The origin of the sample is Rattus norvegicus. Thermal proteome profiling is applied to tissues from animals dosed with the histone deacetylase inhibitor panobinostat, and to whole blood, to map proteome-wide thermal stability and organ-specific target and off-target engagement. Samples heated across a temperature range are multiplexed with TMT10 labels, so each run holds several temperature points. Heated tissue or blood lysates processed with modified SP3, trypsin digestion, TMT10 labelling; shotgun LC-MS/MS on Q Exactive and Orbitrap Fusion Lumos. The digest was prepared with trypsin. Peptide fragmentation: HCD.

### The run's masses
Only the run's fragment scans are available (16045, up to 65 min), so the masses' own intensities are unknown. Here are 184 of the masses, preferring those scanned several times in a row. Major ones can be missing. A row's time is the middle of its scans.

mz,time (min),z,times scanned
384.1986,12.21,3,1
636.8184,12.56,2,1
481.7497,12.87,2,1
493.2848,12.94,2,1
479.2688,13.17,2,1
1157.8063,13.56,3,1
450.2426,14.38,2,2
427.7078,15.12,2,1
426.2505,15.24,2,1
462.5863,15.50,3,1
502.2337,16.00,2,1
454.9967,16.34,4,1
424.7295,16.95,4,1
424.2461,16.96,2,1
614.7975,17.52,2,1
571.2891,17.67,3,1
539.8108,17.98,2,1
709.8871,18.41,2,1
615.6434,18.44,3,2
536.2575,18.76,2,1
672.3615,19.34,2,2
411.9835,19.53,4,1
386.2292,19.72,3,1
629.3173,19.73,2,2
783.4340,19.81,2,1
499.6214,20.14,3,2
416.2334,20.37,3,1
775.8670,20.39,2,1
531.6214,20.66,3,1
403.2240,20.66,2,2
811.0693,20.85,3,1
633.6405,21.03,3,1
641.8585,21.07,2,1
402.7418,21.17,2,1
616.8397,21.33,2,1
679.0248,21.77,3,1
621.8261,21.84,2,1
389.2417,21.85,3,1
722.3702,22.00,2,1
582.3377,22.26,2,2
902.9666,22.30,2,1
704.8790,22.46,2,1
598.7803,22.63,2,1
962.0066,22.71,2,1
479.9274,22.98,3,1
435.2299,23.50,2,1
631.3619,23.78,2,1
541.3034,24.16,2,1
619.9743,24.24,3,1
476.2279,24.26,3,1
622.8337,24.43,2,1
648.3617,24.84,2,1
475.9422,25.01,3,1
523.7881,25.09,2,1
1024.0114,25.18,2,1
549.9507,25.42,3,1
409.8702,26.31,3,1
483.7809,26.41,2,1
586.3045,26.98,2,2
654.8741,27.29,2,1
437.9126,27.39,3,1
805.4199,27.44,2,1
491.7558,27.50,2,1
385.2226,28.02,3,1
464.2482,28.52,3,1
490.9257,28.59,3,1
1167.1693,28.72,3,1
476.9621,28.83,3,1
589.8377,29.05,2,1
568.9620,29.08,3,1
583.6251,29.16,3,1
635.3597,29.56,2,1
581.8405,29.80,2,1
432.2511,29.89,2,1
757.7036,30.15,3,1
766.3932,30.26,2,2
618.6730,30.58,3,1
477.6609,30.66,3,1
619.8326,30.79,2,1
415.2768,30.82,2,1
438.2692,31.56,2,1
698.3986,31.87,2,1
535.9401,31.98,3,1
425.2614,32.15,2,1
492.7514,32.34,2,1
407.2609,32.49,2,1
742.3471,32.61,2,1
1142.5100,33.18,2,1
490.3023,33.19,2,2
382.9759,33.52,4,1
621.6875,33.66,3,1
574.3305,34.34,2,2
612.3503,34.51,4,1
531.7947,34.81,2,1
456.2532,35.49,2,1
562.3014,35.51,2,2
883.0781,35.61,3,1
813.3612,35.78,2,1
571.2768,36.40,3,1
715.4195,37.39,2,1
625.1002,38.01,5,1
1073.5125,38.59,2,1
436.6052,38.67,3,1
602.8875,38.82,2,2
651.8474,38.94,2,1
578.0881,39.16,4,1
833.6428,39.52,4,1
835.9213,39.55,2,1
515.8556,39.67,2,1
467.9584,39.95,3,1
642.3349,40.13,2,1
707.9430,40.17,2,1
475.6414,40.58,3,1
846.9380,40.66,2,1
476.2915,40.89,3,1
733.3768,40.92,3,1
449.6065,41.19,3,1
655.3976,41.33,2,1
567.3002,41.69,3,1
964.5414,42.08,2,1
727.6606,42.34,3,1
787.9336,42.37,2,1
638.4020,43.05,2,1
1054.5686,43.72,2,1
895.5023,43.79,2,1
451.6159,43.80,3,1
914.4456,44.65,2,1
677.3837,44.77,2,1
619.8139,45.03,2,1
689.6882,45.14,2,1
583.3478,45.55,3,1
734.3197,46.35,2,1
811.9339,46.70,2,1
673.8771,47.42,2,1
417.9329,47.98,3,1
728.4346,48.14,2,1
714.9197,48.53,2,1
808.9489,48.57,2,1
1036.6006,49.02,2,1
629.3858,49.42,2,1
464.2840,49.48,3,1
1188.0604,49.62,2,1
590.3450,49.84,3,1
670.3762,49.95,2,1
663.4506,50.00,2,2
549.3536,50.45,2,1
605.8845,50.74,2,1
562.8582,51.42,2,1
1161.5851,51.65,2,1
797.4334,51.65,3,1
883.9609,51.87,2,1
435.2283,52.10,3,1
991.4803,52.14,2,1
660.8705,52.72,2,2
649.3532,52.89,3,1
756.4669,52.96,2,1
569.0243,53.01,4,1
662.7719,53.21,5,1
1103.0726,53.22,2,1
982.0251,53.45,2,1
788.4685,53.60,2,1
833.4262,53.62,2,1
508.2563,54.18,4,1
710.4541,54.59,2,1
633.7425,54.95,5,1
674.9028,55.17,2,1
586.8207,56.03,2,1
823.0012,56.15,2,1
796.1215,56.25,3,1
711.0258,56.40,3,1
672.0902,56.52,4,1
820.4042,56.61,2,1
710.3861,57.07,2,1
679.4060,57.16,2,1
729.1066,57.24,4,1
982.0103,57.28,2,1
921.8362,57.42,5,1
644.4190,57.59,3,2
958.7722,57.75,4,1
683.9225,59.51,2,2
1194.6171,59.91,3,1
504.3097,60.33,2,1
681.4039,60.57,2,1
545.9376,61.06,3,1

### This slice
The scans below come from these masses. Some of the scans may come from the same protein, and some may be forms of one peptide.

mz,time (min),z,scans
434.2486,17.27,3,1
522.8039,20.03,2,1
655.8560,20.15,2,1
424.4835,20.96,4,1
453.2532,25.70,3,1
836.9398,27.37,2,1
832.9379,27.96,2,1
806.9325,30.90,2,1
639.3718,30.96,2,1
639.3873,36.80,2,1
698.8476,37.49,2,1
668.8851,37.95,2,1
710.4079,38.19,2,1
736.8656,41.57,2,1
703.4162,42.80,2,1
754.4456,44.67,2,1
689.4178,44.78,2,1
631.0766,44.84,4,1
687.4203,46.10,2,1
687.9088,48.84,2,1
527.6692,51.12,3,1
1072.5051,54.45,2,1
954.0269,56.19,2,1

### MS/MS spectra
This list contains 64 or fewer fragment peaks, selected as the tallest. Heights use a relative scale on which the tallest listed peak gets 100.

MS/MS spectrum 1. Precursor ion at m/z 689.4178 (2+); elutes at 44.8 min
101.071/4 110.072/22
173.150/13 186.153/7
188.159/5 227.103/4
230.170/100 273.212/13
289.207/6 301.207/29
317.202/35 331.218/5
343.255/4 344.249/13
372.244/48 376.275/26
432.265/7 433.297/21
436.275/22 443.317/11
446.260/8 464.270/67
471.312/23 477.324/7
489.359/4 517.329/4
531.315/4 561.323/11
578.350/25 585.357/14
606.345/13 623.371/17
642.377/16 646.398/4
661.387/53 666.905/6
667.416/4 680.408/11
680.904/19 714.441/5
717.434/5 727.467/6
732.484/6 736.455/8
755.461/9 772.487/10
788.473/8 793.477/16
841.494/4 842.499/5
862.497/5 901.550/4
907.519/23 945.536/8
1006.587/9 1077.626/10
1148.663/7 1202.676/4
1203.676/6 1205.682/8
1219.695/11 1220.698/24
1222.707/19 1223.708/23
Peak identities: {"y1": 376.28, "y2": 433.30, "y3": 623.37, "y4": 736.46, "y5": 793.48, "y6": 907.52, "y7": 1006.59, "y8": 1077.63, "b1": 301.21, "b2": 372.24, "b3": 471.31, "b4": 585.36, "b5": 642.38, "b6": 755.46, "b7": 945.54, "y3-17": 606.35, "a1": 273.21, "a2": 344.25, "a3": 443.32, "a6": 727.47, "prec-18^2+": 680.41, "prec-17^2+": 680.90, "whole tag": 230.17}
Candidates:
  [+229.1629]-AAVNGLW[+3.9949]GK[+229.1629]	good, 90%
Protein: Hemoglobin subunit beta-1 (Hbb, P02091) (or a close relative)

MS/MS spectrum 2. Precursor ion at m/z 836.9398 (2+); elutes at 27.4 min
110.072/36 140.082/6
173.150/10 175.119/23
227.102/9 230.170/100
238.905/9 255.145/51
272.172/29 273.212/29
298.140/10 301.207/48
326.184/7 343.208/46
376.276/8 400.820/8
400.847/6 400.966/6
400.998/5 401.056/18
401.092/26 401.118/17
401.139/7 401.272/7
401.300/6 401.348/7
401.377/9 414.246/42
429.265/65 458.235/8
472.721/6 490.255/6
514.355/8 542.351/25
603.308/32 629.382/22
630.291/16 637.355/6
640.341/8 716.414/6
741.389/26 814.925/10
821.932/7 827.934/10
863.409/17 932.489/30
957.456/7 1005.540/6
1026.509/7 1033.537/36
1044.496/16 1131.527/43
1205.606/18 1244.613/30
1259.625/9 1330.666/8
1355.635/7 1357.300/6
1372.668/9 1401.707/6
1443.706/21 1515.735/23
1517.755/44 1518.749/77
Peak identities: {"y1": 175.12, "y2": 272.17, "y3": 343.21, "y4": 414.25, "y6": 640.34, "y7": 741.39, "y9": 957.46, "y10": 1044.50, "y11": 1131.53, "y12": 1244.61, "y13": 1372.67, "b1": 301.21, "b2": 429.27, "b3": 542.35, "b4": 629.38, "b5": 716.41, "b7": 932.49, "b8": 1033.54, "b10": 1259.63, "b11": 1330.67, "b12": 1401.71, "y2-17": 255.15, "y3-17": 326.18, "y13-17": 1355.64, "a1": 273.21, "a2": 401.27, "a3": 514.36, "a8": 1005.54, "prec-18^2+": 827.93, "int. PE": 227.10, "int. PEA": 298.14, "whole tag": 230.17}
Candidates:
  [+229.1629]-AQLSSSETPEAAPR	firm, 99%
Protein: Pleckstrin homology domain containing O2 (Plekho2, D3Z9K4)

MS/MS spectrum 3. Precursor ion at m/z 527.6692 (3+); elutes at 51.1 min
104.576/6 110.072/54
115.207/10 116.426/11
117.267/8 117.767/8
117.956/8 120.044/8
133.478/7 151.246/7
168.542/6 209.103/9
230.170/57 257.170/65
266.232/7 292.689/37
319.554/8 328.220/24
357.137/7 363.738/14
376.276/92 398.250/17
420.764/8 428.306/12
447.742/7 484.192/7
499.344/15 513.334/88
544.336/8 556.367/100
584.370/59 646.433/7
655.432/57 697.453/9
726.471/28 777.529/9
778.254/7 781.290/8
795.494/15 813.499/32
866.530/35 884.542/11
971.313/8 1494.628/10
Peak identities: {"y1": 376.28, "y2": 513.33, "y2^2+": 257.17, "y3": 584.37, "y3^2+": 292.69, "y4": 697.45, "b2": 428.31, "b3": 499.34, "b4": 556.37, "b5": 655.43, "b6": 726.47, "b7": 813.50, "b8": 884.54, "b7-18": 795.49, "b8-18": 866.53, "int. AH": 209.10, "imm H": 110.07, "whole tag": 230.17}
Candidates:
  [+229.1629]-VVAGVASALAHK[+229.1629]	firm, 99%
Protein: Hemoglobin subunit beta-1 (Hbb, P02091) (or a close relative)

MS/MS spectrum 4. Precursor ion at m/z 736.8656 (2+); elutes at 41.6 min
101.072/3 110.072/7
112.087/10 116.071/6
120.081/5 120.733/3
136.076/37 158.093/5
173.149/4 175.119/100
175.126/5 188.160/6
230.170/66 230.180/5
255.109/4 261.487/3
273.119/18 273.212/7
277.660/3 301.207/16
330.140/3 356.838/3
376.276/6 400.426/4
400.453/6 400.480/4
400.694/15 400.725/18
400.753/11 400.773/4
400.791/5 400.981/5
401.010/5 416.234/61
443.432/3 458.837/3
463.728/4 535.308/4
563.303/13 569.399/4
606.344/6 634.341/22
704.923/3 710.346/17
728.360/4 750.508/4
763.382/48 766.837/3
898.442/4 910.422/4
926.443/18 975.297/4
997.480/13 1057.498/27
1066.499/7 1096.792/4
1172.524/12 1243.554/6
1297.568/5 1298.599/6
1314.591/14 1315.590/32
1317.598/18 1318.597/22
Peak identities: {"y1": 175.12, "y6": 710.35, "y8": 910.42, "y9": 1057.50, "y10": 1172.52, "b1": 301.21, "b2": 416.23, "b3": 563.30, "b4": 634.34, "b5": 763.38, "b6": 926.44, "b7": 997.48, "b10": 1298.60, "y1-17": 158.09, "y2-17": 273.12, "b8-18": 1066.50, "a1": 273.21, "a3": 535.31, "a4": 606.34, "prec-17^2+": 728.36, "imm R-17": 112.09, "imm F": 120.08, "imm Y": 136.08, "whole tag": 230.17}
Candidates:
  [+229.1629]-ADFAEYASVDR	firm, 99%
Protein: Phosphoprotein associated with glycosphingolipid-enriched microdomains 1 (Pag1, Q9JM80)

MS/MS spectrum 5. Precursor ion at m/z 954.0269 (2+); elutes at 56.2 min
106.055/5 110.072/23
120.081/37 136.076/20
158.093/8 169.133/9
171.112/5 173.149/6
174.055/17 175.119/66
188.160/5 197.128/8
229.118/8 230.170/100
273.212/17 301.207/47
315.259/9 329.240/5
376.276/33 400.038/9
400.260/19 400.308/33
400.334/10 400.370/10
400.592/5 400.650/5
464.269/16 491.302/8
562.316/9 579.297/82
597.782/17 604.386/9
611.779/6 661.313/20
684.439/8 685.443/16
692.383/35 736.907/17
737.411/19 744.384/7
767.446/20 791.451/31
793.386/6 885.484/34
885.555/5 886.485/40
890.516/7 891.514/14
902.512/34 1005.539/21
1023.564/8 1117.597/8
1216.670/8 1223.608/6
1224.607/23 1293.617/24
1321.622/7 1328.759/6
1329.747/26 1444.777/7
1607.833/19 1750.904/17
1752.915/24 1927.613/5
Peak identities: {"y1": 175.12, "y6": 684.44, "y7": 902.51, "y11": 1328.76, "b1": 301.21, "b2": 464.27, "b3": 579.30, "b4": 692.38, "b5": 791.45, "b6": 890.52, "b7": 1005.54, "b8": 1223.61, "y1-17": 158.09, "y7-17": 885.48, "a1": 273.21, "imm Y": 136.08, "whole tag": 230.17}
Candidates:
  [+229.1629]-AYDLVVDW[+31.9898]PVTLVR	good, 90%
Protein: NADH dehydrogenase [ubiquinone] 1 beta subcomplex subunit 10 (Ndufb10, A6HCX0)

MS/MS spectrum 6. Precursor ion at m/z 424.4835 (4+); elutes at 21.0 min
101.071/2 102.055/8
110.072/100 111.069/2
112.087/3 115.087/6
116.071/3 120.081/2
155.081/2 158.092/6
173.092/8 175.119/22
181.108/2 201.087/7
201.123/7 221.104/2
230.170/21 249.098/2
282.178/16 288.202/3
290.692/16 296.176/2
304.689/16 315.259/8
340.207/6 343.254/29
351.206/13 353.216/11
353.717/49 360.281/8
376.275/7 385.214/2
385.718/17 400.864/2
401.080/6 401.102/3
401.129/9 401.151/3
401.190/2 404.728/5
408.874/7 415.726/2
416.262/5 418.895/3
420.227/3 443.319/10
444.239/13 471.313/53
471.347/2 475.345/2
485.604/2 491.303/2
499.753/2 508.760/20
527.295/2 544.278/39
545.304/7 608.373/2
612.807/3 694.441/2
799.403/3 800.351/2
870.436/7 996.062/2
Peak identities: {"y1": 175.12, "y2": 288.20, "y3": 416.26, "y4": 545.30, "y5^2+": 351.21, "y7^2+": 444.24, "y8^2+": 508.76, "y9^2+": 544.28, "y10^2+": 612.81, "y10^3+": 408.87, "b1": 343.25, "b2": 471.31, "b3": 608.37, "b3^2+": 304.69, "b4^2+": 340.21, "b5^2+": 404.73, "y1-17": 158.09, "y4-18": 527.30, "y6-17": 799.40, "y7-17": 870.44, "y8-18^2+": 499.75, "b3-17^2+": 296.18, "a1": 315.26, "a2": 443.32, "prec-17^4+": 420.23, "int. AE-28": 173.09, "int. AE": 201.09, "imm Q": 101.07, "imm E": 102.06, "imm H": 110.07, "imm R-17": 112.09, "whole tag": 230.17}
Candidates:
  [+229.1629]-LQHAEADREQLR	firm, 99%
Protein: Ski oncogene (Ski, A0A0G2K628)

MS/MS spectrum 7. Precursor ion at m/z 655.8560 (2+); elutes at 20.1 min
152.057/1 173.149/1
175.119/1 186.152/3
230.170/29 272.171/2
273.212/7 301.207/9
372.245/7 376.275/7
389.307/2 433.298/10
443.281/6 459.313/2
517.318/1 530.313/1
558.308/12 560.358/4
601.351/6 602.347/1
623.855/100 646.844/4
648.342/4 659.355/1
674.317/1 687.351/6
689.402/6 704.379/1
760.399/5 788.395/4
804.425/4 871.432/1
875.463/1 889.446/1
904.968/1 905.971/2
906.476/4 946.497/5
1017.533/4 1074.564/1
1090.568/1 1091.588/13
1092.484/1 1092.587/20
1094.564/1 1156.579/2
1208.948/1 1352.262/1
Peak identities: {"y1": 376.28, "b1": 301.21, "b2": 372.25, "b3": 443.28, "b4": 558.31, "b5": 687.35, "b6": 788.40, "y2-64": 459.31, "y3-64": 560.36, "y4-64": 689.40, "y5-64": 804.43, "y6-64": 875.46, "y7-64": 946.50, "b7-64": 871.43, "a1": 273.21, "a4": 530.31, "a5": 659.36, "a6": 760.40, "prec-64^2+": 623.86, "prec-18^2+": 646.84, "whole tag": 230.17}
Candidates:
  [+229.1629]-AAADETM[+15.9949]K[+229.1629]	firm, 99%
Protein: Calcium/calmodulin-dependent protein kinase type IV (Camk4, P13234)

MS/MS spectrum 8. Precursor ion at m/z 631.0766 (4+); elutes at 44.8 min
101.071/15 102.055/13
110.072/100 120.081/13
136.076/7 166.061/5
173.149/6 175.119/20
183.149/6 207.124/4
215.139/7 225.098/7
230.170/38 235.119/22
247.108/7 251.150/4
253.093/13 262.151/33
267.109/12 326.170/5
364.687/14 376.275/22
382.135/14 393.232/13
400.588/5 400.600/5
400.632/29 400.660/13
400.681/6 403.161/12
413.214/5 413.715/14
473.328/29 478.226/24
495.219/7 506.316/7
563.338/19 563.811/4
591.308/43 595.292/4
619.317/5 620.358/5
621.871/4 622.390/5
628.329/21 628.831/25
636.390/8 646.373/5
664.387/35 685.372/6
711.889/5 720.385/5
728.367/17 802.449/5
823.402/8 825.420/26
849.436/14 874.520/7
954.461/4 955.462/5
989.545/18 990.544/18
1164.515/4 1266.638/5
Peak identities: {"y1": 175.12, "y2": 262.15, "y4": 478.23, "y5": 591.31, "y6": 728.37, "y6^2+": 364.69, "y7": 825.42, "y7^2+": 413.21, "y8": 954.46, "y11": 1266.64, "b1": 393.23, "b2": 506.32, "b3": 563.34, "b4": 664.39, "b6": 874.52, "b7": 989.55, "b8^2+": 563.81, "b9^2+": 628.33, "b11^2+": 720.39, "b4-18": 646.37, "b9-18^2+": 619.32, "a4": 636.39, "int. PH-28": 207.12, "int. DH-28": 225.10, "int. PH": 235.12, "int. HL": 251.15, "int. DH": 253.09, "int. HE": 267.11, "int. PLD": 326.17, "int. DHE": 382.14, "int. LDHE": 495.22, "imm Q": 101.07, "imm E": 102.06, "imm H": 110.07, "imm Y": 136.08, "whole tag": 230.17, "b9^2+ iso1": 628.83, "y8 iso1": 955.46, "b7 iso1": 990.54}
Candidates:
  [+229.1629]-YLGTPLDHELAQEPHLSESR	firm, 99%
Protein: Chloride intracellular channel 3 (Clic3, A0ABK0M1S8)

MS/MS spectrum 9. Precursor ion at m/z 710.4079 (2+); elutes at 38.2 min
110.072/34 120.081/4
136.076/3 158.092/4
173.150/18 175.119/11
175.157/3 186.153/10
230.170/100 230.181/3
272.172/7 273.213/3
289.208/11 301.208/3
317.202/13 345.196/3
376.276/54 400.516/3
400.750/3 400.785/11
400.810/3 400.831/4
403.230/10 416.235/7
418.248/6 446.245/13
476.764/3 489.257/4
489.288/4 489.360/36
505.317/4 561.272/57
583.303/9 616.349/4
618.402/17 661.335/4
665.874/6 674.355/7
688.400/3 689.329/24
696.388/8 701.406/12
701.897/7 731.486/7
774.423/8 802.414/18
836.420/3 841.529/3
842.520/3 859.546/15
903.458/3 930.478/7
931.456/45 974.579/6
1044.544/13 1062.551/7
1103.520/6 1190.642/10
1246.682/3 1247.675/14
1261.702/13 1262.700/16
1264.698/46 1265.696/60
Peak identities: {"y1": 376.28, "y2": 489.36, "y3": 618.40, "y4": 731.49, "y5": 859.55, "y6": 974.58, "b1": 317.20, "b2": 446.25, "b3": 561.27, "b4": 689.33, "b5": 802.41, "b6": 931.46, "b7": 1044.54, "y5-18": 841.53, "y5-17": 842.52, "a1": 289.21, "a2": 418.25, "a4": 661.34, "a5": 774.42, "a6": 903.46, "prec-18^2+": 701.41, "prec-17^2+": 701.90, "whole tag": 230.17}
Candidates:
  [+229.1629]-SEDQIELK[+229.1629]	firm, 99%
Protein: Regulation of nuclear pre-mRNA domain containing 2 (Rprd2, A0A0G2JTD1)

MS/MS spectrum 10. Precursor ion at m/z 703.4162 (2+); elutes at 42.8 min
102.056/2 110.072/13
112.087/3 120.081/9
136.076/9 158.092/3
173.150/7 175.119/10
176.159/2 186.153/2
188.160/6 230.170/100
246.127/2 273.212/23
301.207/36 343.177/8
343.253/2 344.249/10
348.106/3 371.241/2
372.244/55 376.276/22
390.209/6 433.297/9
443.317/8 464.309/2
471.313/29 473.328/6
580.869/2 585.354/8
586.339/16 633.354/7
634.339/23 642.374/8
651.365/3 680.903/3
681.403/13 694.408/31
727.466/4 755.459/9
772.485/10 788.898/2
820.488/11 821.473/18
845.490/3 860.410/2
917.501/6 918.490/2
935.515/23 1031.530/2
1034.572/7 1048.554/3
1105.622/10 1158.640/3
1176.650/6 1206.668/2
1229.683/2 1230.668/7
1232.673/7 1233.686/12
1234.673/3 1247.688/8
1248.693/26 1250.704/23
Relative to scan 1, this peptide measures about 28.00 Da heavier. Shared peaks include scan 1's b1, b2, b3, b4, b5, b6, y1 and y2. Moved by the same mass: that scan's y3 to 651.37, y5 to 821.47, y6 to 935.52, y8 to 1105.62.
Peak identities: {"y1": 376.28, "y2": 433.30, "y3": 651.37, "y5": 821.47, "y6": 935.52, "y8": 1105.62, "b1": 301.21, "b2": 372.24, "b3": 471.31, "b4": 585.35, "b5": 642.37, "b6": 755.46, "y3-18": 633.35, "y3-17": 634.34, "y6-17": 918.49, "a1": 273.21, "a2": 344.25, "a3": 443.32, "a6": 727.47, "prec-18^2+": 694.41, "whole tag": 230.17}
Candidates:
  [+229.1629]-AAVNGLW[+31.9898]GK[+229.1629]	good, 90%
Protein: Hemoglobin subunit beta-1 (Hbb, P02091) (or a close relative)

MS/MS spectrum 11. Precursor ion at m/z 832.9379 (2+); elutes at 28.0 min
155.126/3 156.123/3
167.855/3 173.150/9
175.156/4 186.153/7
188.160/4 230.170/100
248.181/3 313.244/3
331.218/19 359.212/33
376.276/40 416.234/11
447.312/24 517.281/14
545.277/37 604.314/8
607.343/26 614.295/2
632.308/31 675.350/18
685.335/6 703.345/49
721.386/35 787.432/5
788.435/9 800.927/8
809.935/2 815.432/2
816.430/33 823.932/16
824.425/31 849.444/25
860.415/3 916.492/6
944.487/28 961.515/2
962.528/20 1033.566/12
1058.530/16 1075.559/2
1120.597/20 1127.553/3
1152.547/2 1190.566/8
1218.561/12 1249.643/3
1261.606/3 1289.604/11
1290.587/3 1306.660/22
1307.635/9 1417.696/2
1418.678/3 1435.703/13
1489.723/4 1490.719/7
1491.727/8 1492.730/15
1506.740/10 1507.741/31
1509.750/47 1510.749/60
Peak identities: {"y1": 376.28, "y2": 447.31, "y3": 607.34, "y4": 721.39, "y5": 849.44, "y6": 962.53, "y7": 1033.57, "y7^2+": 517.28, "y8": 1120.60, "y9": 1249.64, "y10": 1306.66, "b1": 359.21, "b2": 416.23, "b3": 545.28, "b4": 632.31, "b5": 703.35, "b6": 816.43, "b7": 944.49, "b8": 1058.53, "b9": 1218.56, "b10": 1289.60, "b4-18": 614.30, "b5-18": 685.34, "a1": 331.22, "a4": 604.31, "a5": 675.35, "a6": 788.44, "a7": 916.49, "a9": 1190.57, "a10": 1261.61, "prec-18^2+": 823.93, "prec-17^2+": 824.43, "whole tag": 230.17}
Candidates:
  [+229.1629]-EGESALQNC[+57.0215]AK[+229.1629]	firm, 99%
Protein: NADH dehydrogenase [ubiquinone] 1 beta subcomplex subunit 10 (Ndufb10, A6HCX0)

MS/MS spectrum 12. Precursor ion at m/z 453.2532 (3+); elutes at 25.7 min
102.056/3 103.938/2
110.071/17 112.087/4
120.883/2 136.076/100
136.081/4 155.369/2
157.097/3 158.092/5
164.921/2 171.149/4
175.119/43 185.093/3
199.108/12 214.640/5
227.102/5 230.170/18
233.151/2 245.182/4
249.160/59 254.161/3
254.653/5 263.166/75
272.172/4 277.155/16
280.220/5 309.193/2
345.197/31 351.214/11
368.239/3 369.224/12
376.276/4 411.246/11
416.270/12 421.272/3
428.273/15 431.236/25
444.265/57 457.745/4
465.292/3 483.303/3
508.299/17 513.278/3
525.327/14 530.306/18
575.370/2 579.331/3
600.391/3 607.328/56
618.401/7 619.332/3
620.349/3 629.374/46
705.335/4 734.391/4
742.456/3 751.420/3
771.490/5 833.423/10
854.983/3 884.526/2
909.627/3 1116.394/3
Peak identities: {"y1": 175.12, "y3": 428.27, "y3^2+": 214.64, "y4": 525.33, "y4^2+": 263.17, "y6": 751.42, "y7^2+": 457.75, "b1": 345.20, "b2": 444.27, "b3": 607.33, "b5": 833.42, "y1-17": 158.09, "y3-17": 411.25, "y4-17": 508.30, "y4-17^2+": 254.65, "y6-17": 734.39, "a2": 416.27, "a3": 579.33, "int. PE-28": 199.11, "int. PE": 227.10, "int. PR": 254.16, "int. PPR": 351.21, "imm E": 102.06, "imm R-17": 112.09, "imm Y": 136.08, "whole tag": 230.17}
Candidates:
  [+229.1629]-DVYPEPPRR	firm, 99%
Protein: NADH dehydrogenase [ubiquinone] 1 beta subcomplex subunit 10 (Ndufb10, A6HCX0)

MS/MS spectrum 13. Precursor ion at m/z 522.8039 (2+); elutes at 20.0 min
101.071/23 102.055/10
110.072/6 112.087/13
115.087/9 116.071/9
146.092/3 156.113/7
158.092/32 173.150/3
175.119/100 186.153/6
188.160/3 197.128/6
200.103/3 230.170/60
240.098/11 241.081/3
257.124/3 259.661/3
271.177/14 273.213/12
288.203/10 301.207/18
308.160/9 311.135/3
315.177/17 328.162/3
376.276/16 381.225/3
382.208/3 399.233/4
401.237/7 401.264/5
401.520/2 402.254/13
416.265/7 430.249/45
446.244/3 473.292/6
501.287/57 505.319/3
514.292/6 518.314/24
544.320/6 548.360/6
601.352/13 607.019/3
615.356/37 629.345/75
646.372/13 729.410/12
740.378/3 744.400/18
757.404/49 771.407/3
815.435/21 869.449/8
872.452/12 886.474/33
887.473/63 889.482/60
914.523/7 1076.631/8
Peak identities: {"y1": 175.12, "y2": 288.20, "y3": 416.27, "y4": 544.32, "y5": 615.36, "y6": 744.40, "b1": 301.21, "b2": 430.25, "b3": 501.29, "b4": 629.35, "b5": 757.40, "y1-17": 158.09, "y2-17": 271.18, "y3-17": 399.23, "b5-17": 740.38, "a1": 273.21, "a2": 402.25, "a3": 473.29, "a4": 601.35, "a5": 729.41, "prec-17^2+": 514.29, "int. AQ": 200.10, "int. QQ": 257.12, "int. AQQ": 328.16, "imm Q": 101.07, "imm E": 102.06, "imm R-17": 112.09, "whole tag": 230.17}
Candidates:
  [+229.1629]-AEAQQLR	firm, 99%
Protein: Hsp90 co-chaperone Cdc37 (Cdc37, Q63692)

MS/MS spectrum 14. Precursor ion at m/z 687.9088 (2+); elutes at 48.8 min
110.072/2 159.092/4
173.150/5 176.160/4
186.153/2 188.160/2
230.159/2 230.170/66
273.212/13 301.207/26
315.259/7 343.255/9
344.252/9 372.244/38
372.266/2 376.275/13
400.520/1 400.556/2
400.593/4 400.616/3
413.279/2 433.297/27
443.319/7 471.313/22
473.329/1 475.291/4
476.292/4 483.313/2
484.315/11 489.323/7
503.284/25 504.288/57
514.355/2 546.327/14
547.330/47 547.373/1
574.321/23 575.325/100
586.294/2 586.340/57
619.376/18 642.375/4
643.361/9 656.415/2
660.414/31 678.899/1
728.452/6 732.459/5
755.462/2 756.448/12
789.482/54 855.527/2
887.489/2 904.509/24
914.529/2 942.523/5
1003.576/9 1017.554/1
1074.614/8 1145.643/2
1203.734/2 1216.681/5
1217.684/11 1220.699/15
Against scan 1, this peptide measures about 3.02 Da lighter. Recurring here: scan 1's b1, b2, b3, y1 and y2. Moved by the same mass: that scan's b7 to 942.52, y6 to 904.51, y7 to 1003.58, y8 to 1074.61.
Peak identities: {"y1": 376.28, "y2": 433.30, "y3": 619.38, "y4": 732.46, "y5": 789.48, "y6": 904.51, "y7": 1003.58, "y8": 1074.61, "b1": 301.21, "b2": 372.24, "b3": 471.31, "b4": 586.34, "b5": 643.36, "b6": 756.45, "b7": 942.52, "y6-17": 887.49, "a1": 273.21, "a2": 344.25, "a3": 443.32, "a6": 728.45, "a7": 914.53, "prec-18^2+": 678.90, "imm W": 159.09, "whole tag": 230.17}
Candidates:
  [+229.1629]-AAVN[+0.9840]GLWGK[+229.1629]	firm, 99%
Protein: Hemoglobin subunit beta-1 (Hbb, P02091) (or a close relative)

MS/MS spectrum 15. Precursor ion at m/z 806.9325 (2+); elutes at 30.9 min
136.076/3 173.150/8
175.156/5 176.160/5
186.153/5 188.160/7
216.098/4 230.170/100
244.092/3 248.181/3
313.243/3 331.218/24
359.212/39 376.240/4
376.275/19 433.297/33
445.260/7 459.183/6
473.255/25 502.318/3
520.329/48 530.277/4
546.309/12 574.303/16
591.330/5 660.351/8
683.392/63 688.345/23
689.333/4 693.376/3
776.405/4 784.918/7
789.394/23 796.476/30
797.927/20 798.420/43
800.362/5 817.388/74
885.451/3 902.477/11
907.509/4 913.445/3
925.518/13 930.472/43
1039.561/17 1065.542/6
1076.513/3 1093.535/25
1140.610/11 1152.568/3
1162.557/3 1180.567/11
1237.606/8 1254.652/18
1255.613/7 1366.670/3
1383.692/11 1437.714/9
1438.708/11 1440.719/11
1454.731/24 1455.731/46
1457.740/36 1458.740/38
Peak identities: {"y1": 376.28, "y2": 433.30, "y3": 520.33, "y4": 683.39, "y5": 796.48, "y6": 925.52, "y7": 1039.56, "y8": 1140.61, "y9": 1254.65, "b1": 359.21, "b2": 473.26, "b3": 574.30, "b4": 688.35, "b5": 817.39, "b6": 930.47, "b7": 1093.54, "b8": 1180.57, "y3-18": 502.32, "y6-18": 907.51, "b5-17": 800.36, "b6-17": 913.45, "b7-17": 1076.51, "b8-18": 1162.56, "a1": 331.22, "a2": 445.26, "a3": 546.31, "a4": 660.35, "a5": 789.39, "a6": 902.48, "a7": 1065.54, "a8": 1152.57, "prec-18^2+": 797.93, "prec-17^2+": 798.42, "int. NT": 216.10, "int. NE": 244.09, "int. NTNE": 459.18, "imm Y": 136.08, "whole tag": 230.17}
Candidates:
  [+229.1629]-ENTNEIYSGK[+229.1629]	firm, 99%
Protein: Integrin beta-1 (Itgb1, P49134)

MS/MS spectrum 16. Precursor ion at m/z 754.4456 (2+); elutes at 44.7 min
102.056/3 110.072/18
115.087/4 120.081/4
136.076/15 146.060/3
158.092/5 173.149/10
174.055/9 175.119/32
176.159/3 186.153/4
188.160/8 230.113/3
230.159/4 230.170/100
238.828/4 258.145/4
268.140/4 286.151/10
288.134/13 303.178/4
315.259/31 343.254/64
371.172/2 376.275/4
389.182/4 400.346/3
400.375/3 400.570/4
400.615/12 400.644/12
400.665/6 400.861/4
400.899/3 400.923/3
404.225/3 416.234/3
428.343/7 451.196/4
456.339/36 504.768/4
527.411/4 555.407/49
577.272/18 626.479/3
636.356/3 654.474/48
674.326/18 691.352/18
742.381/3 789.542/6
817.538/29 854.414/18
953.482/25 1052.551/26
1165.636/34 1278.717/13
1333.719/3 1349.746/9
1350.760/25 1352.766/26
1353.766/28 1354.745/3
Peak identities: {"y1": 175.12, "y2": 303.18, "y3": 404.23, "y5": 691.35, "y6": 854.41, "y7": 953.48, "y8": 1052.55, "y9": 1165.64, "b1": 343.25, "b2": 456.34, "b3": 555.41, "b4": 654.47, "b5": 817.54, "y1-17": 158.09, "y2-17": 286.15, "y4-17": 577.27, "y5-17": 674.33, "a1": 315.26, "a2": 428.34, "a3": 527.41, "a4": 626.48, "a5": 789.54, "int. TQ": 230.11, "int. PW[+3.9949]": 288.13, "int. PW[+3.9949]T-18": 371.17, "int. PW[+3.9949]T": 389.18, "int. YPW[+3.9949]": 451.20, "imm Y": 136.08, "whole tag": 230.17}
Candidates:
  [+229.1629]-LLVVYPW[+3.9949]TQR	good, 90%
Protein: Hemoglobin subunit beta-1 (Hbb, P02091) (or a close relative)

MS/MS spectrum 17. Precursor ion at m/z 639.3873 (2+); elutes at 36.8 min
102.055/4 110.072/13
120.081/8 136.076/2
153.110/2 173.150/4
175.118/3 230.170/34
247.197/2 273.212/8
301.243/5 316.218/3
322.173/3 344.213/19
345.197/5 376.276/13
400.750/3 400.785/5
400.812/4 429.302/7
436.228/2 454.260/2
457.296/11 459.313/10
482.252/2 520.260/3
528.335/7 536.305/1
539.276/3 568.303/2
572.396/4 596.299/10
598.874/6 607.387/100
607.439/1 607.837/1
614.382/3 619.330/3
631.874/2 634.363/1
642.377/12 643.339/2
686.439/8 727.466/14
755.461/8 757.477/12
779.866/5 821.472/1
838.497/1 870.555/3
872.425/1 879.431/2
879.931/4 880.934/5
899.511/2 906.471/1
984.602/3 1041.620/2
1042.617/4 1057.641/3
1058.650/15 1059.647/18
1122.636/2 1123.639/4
Peak identities: {"y1": 376.28, "y5": 821.47, "b1": 344.21, "b2": 457.30, "b3": 528.34, "b4": 642.38, "b5": 755.46, "y2-64": 459.31, "y3-64": 572.40, "y4-64": 686.44, "y5-64": 757.48, "y6-64": 870.56, "b6-64": 838.50, "a1": 316.22, "a2": 429.30, "a4": 614.38, "a5": 727.47, "prec-64^2+": 607.39, "whole tag": 230.17}
Candidates:
  [+229.1629]-NIANIM[+15.9949]K[+229.1629]	firm, 99%
Protein: Similar to prion protein interacting protein 1, isoform CRA_b (LOC313535, A6JZE0)

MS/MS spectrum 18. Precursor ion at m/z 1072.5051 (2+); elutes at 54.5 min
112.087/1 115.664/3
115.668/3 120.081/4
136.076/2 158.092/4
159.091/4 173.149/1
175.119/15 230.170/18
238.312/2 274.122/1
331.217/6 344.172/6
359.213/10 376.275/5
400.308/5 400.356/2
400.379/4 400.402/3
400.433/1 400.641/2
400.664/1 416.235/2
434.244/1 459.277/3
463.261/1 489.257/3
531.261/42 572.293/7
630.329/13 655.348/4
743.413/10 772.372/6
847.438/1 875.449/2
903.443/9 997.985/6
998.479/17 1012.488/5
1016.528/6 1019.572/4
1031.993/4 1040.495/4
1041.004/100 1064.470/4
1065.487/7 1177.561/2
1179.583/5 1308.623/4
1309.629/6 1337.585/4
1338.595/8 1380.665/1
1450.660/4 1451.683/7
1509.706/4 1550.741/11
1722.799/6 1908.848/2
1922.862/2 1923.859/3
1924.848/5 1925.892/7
Peak identities: {"y1": 175.12, "y3": 489.26, "b1": 359.21, "b2": 416.24, "b3": 531.26, "b4": 630.33, "b5": 743.41, "b6": 903.44, "b7": 1016.53, "b8": 1179.58, "b9": 1308.62, "y1-17": 158.09, "y2-17": 344.17, "y4-64": 572.29, "y6-64": 772.37, "y9-64": 1177.56, "y10-64": 1337.59, "a1": 331.22, "a6": 875.45, "imm R-17": 112.09, "imm Y": 136.08, "imm W": 159.09, "whole tag": 230.17, "b9 iso1": 1309.63}
Candidates:
  [+229.1629]-EGDVIC[+57.0215]IYEAEM[+15.9949]QWR	firm, 99%
Protein: NADH dehydrogenase [ubiquinone] 1 beta subcomplex subunit 10 (Ndufb10, A6HCX0)

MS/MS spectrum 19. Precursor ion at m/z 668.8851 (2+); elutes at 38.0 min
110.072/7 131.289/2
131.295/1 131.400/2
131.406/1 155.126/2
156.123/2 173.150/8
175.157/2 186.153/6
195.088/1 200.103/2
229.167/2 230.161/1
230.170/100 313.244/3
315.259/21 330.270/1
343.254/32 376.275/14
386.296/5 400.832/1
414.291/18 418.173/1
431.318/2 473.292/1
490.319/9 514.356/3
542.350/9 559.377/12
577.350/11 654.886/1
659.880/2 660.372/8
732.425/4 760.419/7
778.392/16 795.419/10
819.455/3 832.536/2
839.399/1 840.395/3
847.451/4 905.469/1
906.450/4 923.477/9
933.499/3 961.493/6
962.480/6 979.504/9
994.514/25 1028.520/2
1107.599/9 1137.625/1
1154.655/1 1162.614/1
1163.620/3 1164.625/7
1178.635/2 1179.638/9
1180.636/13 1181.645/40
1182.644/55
Peak identities: {"y1": 376.28, "y2": 490.32, "y3": 577.35, "y4": 795.42, "y5": 923.48, "y6": 994.51, "b1": 343.25, "b2": 414.29, "b3": 542.35, "b4": 760.42, "b5": 847.45, "b6": 961.49, "y2-17": 473.29, "y4-17": 778.39, "y5-18": 905.47, "y5-17": 906.45, "a1": 315.26, "a2": 386.30, "a3": 514.36, "a4": 732.43, "a5": 819.46, "a6": 933.50, "prec-18^2+": 659.88, "prec-17^2+": 660.37, "int. AQW[+31.9898]": 418.17, "whole tag": 230.17}
Candidates:
  [+229.1629]-LAQW[+31.9898]SNK[+229.1629]	good, 90%
Protein: Glutathione S-transferase Mu 1 (Gstm1, P04905)

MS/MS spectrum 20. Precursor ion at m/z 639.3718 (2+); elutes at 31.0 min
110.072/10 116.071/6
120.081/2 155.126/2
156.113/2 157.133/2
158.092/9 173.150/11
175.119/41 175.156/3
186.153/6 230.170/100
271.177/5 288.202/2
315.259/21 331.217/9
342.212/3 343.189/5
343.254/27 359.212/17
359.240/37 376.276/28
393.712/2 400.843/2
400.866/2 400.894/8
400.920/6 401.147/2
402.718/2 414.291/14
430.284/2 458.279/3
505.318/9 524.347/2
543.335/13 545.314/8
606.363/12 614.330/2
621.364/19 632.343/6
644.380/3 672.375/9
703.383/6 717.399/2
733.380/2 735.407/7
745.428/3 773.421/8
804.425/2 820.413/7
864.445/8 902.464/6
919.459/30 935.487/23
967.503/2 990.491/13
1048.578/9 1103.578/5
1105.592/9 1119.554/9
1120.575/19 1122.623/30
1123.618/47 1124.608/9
Peak identities: {"y1": 376.28, "y2": 505.32, "y3": 606.36, "y4": 735.41, "y5": 864.45, "y6": 935.49, "b1": 343.25, "b2": 414.29, "b3": 543.34, "b4": 672.38, "b5": 773.42, "b6": 902.46, "y4-18": 717.40, "a1": 315.26, "a4": 644.38, "a5": 745.43, "whole tag": 230.17}
Candidates:
  [+229.1629]-LAEETEK[+229.1629]	firm, 99%
Protein: Kinesin-like protein KIF15 (Kif15, Q7TSP2)

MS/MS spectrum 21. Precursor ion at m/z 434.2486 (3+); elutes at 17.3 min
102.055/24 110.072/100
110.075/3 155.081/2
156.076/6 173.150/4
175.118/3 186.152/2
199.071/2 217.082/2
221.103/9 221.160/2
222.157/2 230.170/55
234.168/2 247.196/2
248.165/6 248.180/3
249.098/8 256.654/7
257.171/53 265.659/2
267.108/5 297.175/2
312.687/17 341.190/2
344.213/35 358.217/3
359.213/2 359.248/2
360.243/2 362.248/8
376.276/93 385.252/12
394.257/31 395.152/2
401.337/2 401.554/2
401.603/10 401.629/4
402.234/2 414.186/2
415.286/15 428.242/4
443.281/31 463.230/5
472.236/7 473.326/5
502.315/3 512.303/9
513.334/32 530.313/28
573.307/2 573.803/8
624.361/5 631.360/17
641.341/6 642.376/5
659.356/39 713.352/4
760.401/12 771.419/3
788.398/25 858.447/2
Peak identities: {"y1": 376.28, "y2": 513.33, "y2^2+": 257.17, "y3": 642.38, "y4": 771.42, "y5": 858.45, "b1": 344.21, "b2": 443.28, "b3": 530.31, "b4": 659.36, "b5": 788.40, "b6^2+": 463.23, "y1-17": 359.25, "y3-18": 624.36, "y3-18^2+": 312.69, "b3-18": 512.30, "b4-18": 641.34, "a2": 415.29, "a3": 502.32, "a4": 631.36, "a5": 760.40, "prec-18^3+": 428.24, "int. SE-18": 199.07, "int. SE": 217.08, "int. EH-18": 249.10, "int. EH": 267.11, "imm E": 102.06, "imm H": 110.07, "whole tag": 230.17}
Candidates:
  [+229.1629]-NVSEEHK[+229.1629]	firm, 99%
Protein: N-alpha-acetyltransferase 25, NatB auxiliary subunit (Naa25, Q6QI44)

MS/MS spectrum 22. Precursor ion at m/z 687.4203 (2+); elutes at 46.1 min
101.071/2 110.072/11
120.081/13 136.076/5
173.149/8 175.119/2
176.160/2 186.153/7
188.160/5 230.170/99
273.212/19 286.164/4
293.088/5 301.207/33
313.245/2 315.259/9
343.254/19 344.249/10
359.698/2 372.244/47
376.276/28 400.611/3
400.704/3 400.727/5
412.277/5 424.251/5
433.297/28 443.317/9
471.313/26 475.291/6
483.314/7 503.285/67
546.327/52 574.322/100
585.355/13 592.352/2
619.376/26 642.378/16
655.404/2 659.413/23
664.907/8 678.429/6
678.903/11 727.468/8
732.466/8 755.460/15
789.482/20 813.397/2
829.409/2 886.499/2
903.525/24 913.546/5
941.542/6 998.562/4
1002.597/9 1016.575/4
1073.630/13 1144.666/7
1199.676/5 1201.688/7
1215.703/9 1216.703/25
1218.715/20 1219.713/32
Relative to scan 14, this peptide measures about 0.98 Da lighter. Recurring here: scan 14's b1, b2, b3, y1, y2, y3, y4 and y5. Shifted by that mass: that scan's b4 to 585.36, b5 to 642.38, b6 to 755.46, b7 to 941.54, y6 to 903.53.
Peak identities: {"y1": 376.28, "y2": 433.30, "y3": 619.38, "y4": 732.47, "y5": 789.48, "y6": 903.53, "y7": 1002.60, "y8": 1073.63, "b1": 301.21, "b2": 372.24, "b3": 471.31, "b4": 585.36, "b5": 642.38, "b6": 755.46, "b7": 941.54, "b8": 998.56, "y6-17": 886.50, "a1": 273.21, "a2": 344.25, "a3": 443.32, "a6": 727.47, "a7": 913.55, "prec-17^2+": 678.90, "whole tag": 230.17}
Candidates:
  [+229.1629]-AAVNGLWGK[+229.1629]	firm, 99%
Protein: Hemoglobin subunit beta-1 (Hbb, P02091) (or a close relative)

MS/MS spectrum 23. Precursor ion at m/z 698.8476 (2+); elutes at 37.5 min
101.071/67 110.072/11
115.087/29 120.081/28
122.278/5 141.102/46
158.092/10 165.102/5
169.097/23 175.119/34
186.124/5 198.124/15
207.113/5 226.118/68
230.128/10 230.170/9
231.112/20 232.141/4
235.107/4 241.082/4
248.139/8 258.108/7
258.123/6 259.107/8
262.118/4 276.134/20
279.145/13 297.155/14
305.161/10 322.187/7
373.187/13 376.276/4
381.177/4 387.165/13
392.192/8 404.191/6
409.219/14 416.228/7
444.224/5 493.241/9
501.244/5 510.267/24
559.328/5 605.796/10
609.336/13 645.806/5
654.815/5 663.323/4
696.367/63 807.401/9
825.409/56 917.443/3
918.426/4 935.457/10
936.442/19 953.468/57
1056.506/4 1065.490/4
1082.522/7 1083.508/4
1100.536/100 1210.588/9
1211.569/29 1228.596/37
Peak identities: {"y1": 175.12, "y2": 322.19, "y3": 409.22, "y4": 510.27, "y5": 609.34, "y6": 696.37, "y7": 825.41, "y8": 953.47, "y9": 1100.54, "y10": 1228.60, "y11^2+": 663.32, "b2": 169.10, "b3": 297.16, "b4": 444.22, "y1-17": 158.09, "y2-17": 305.16, "y3-17": 392.19, "y4-17": 493.24, "y7-18": 807.40, "y8-18": 935.46, "y8-17": 936.44, "y9-18": 1082.52, "y9-17": 1083.51, "y10-18": 1210.59, "y10-17": 1211.57, "y10-18^2+": 605.80, "y11-17^2+": 654.82, "b3-18": 279.15, "a2": 141.10, "a4": 416.23, "int. PQ-28": 198.12, "int. SF-28": 207.11, "int. PQ": 226.12, "int. SF": 235.11, "int. QF-28": 248.14, "int. QE": 258.11, "int. QF": 276.13, "int. PQF": 373.19, "int. QFQ": 404.19, "int. PQFQ": 501.24, "imm Q": 101.07, "imm F": 120.08}
Candidates:
  APQFQESVTSFR	firm, 99%
Protein: Regulation of nuclear pre-mRNA domain containing 2 (Rprd2, A0A0G2JTD1)

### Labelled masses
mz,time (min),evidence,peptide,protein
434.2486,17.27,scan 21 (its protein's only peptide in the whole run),[+229.1629]-NVSEEHK[+229.1629],Naa25 (rests on one peptide)
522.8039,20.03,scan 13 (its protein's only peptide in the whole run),[+229.1629]-AEAQQLR,Cdc37 (rests on one peptide)
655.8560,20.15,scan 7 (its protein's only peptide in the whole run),[+229.1629]-AAADETM[+15.9949]K[+229.1629],Camk4 (rests on one peptide)
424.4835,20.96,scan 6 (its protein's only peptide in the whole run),[+229.1629]-LQHAEADREQLR,Ski (rests on one peptide)
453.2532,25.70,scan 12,[+229.1629]-DVYPEPPRR,Ndufb10
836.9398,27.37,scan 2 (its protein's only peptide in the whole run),[+229.1629]-AQLSSSETPEAAPR,Plekho2 (rests on one peptide)
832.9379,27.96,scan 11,[+229.1629]-EGESALQNC[+57.0215]AK[+229.1629],Ndufb10
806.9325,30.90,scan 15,[+229.1629]-ENTNEIYSGK[+229.1629],Itgb1
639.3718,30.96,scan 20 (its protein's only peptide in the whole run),[+229.1629]-LAEETEK[+229.1629],Kif15 (rests on one peptide)
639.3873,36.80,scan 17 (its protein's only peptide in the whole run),[+229.1629]-NIANIM[+15.9949]K[+229.1629],"Similar to prion protein interacting protein 1, isoform CRA_b (A6JZE0) (rests on one peptide)"
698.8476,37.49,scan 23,APQFQESVTSFR,Rprd2
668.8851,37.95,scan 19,[+229.1629]-LAQW[+31.9898]SNK[+229.1629],Gstm1
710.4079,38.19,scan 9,[+229.1629]-SEDQIELK[+229.1629],Rprd2
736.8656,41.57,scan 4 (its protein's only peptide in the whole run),[+229.1629]-ADFAEYASVDR,Pag1 (rests on one peptide)
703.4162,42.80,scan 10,[+229.1629]-AAVNGLW[+31.9898]GK[+229.1629],Hbb (or a close relative)
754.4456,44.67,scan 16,[+229.1629]-LLVVYPW[+3.9949]TQR,Hbb (or a close relative)
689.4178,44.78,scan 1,[+229.1629]-AAVNGLW[+3.9949]GK[+229.1629],Hbb (or a close relative)
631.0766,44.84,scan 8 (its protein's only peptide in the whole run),[+229.1629]-YLGTPLDHELAQEPHLSESR,Clic3 (rests on one peptide)
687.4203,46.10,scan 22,[+229.1629]-AAVNGLWGK[+229.1629],Hbb (or a close relative)
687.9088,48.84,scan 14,[+229.1629]-AAVN[+0.9840]GLWGK[+229.1629],Hbb (or a close relative)
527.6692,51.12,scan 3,[+229.1629]-VVAGVASALAHK[+229.1629],Hbb (or a close relative)
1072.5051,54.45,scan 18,[+229.1629]-EGDVIC[+57.0215]IYEAEM[+15.9949]QWR,Ndufb10
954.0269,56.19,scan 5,[+229.1629]-AYDLVVDW[+31.9898]PVTLVR,Ndufb10

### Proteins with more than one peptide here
- Scans 1, 3, 10, 14, 16 and 22: 3 peptides of Hemoglobin subunit beta-1 (Hbb, P02091). These scans cover residues 10-18, 32-41 and 134-145 of its 147 residues. 2 of the peptides could also come from a close relative.
- Scans 5, 11, 12 and 18: 4 peptides of NADH dehydrogenase [ubiquinone] 1 beta subcomplex subunit 10 (Ndufb10, A6HCX0). These scans cover residues 8-16, 36-49, 79-93 and 117-127 of its 176 residues.
- Scans 9 and 23: 2 peptides of Regulation of nuclear pre-mRNA domain containing 2 (Rprd2, A0A0G2JTD1). These scans cover residues 203-210 and 1171-1182 of its 1481 residues.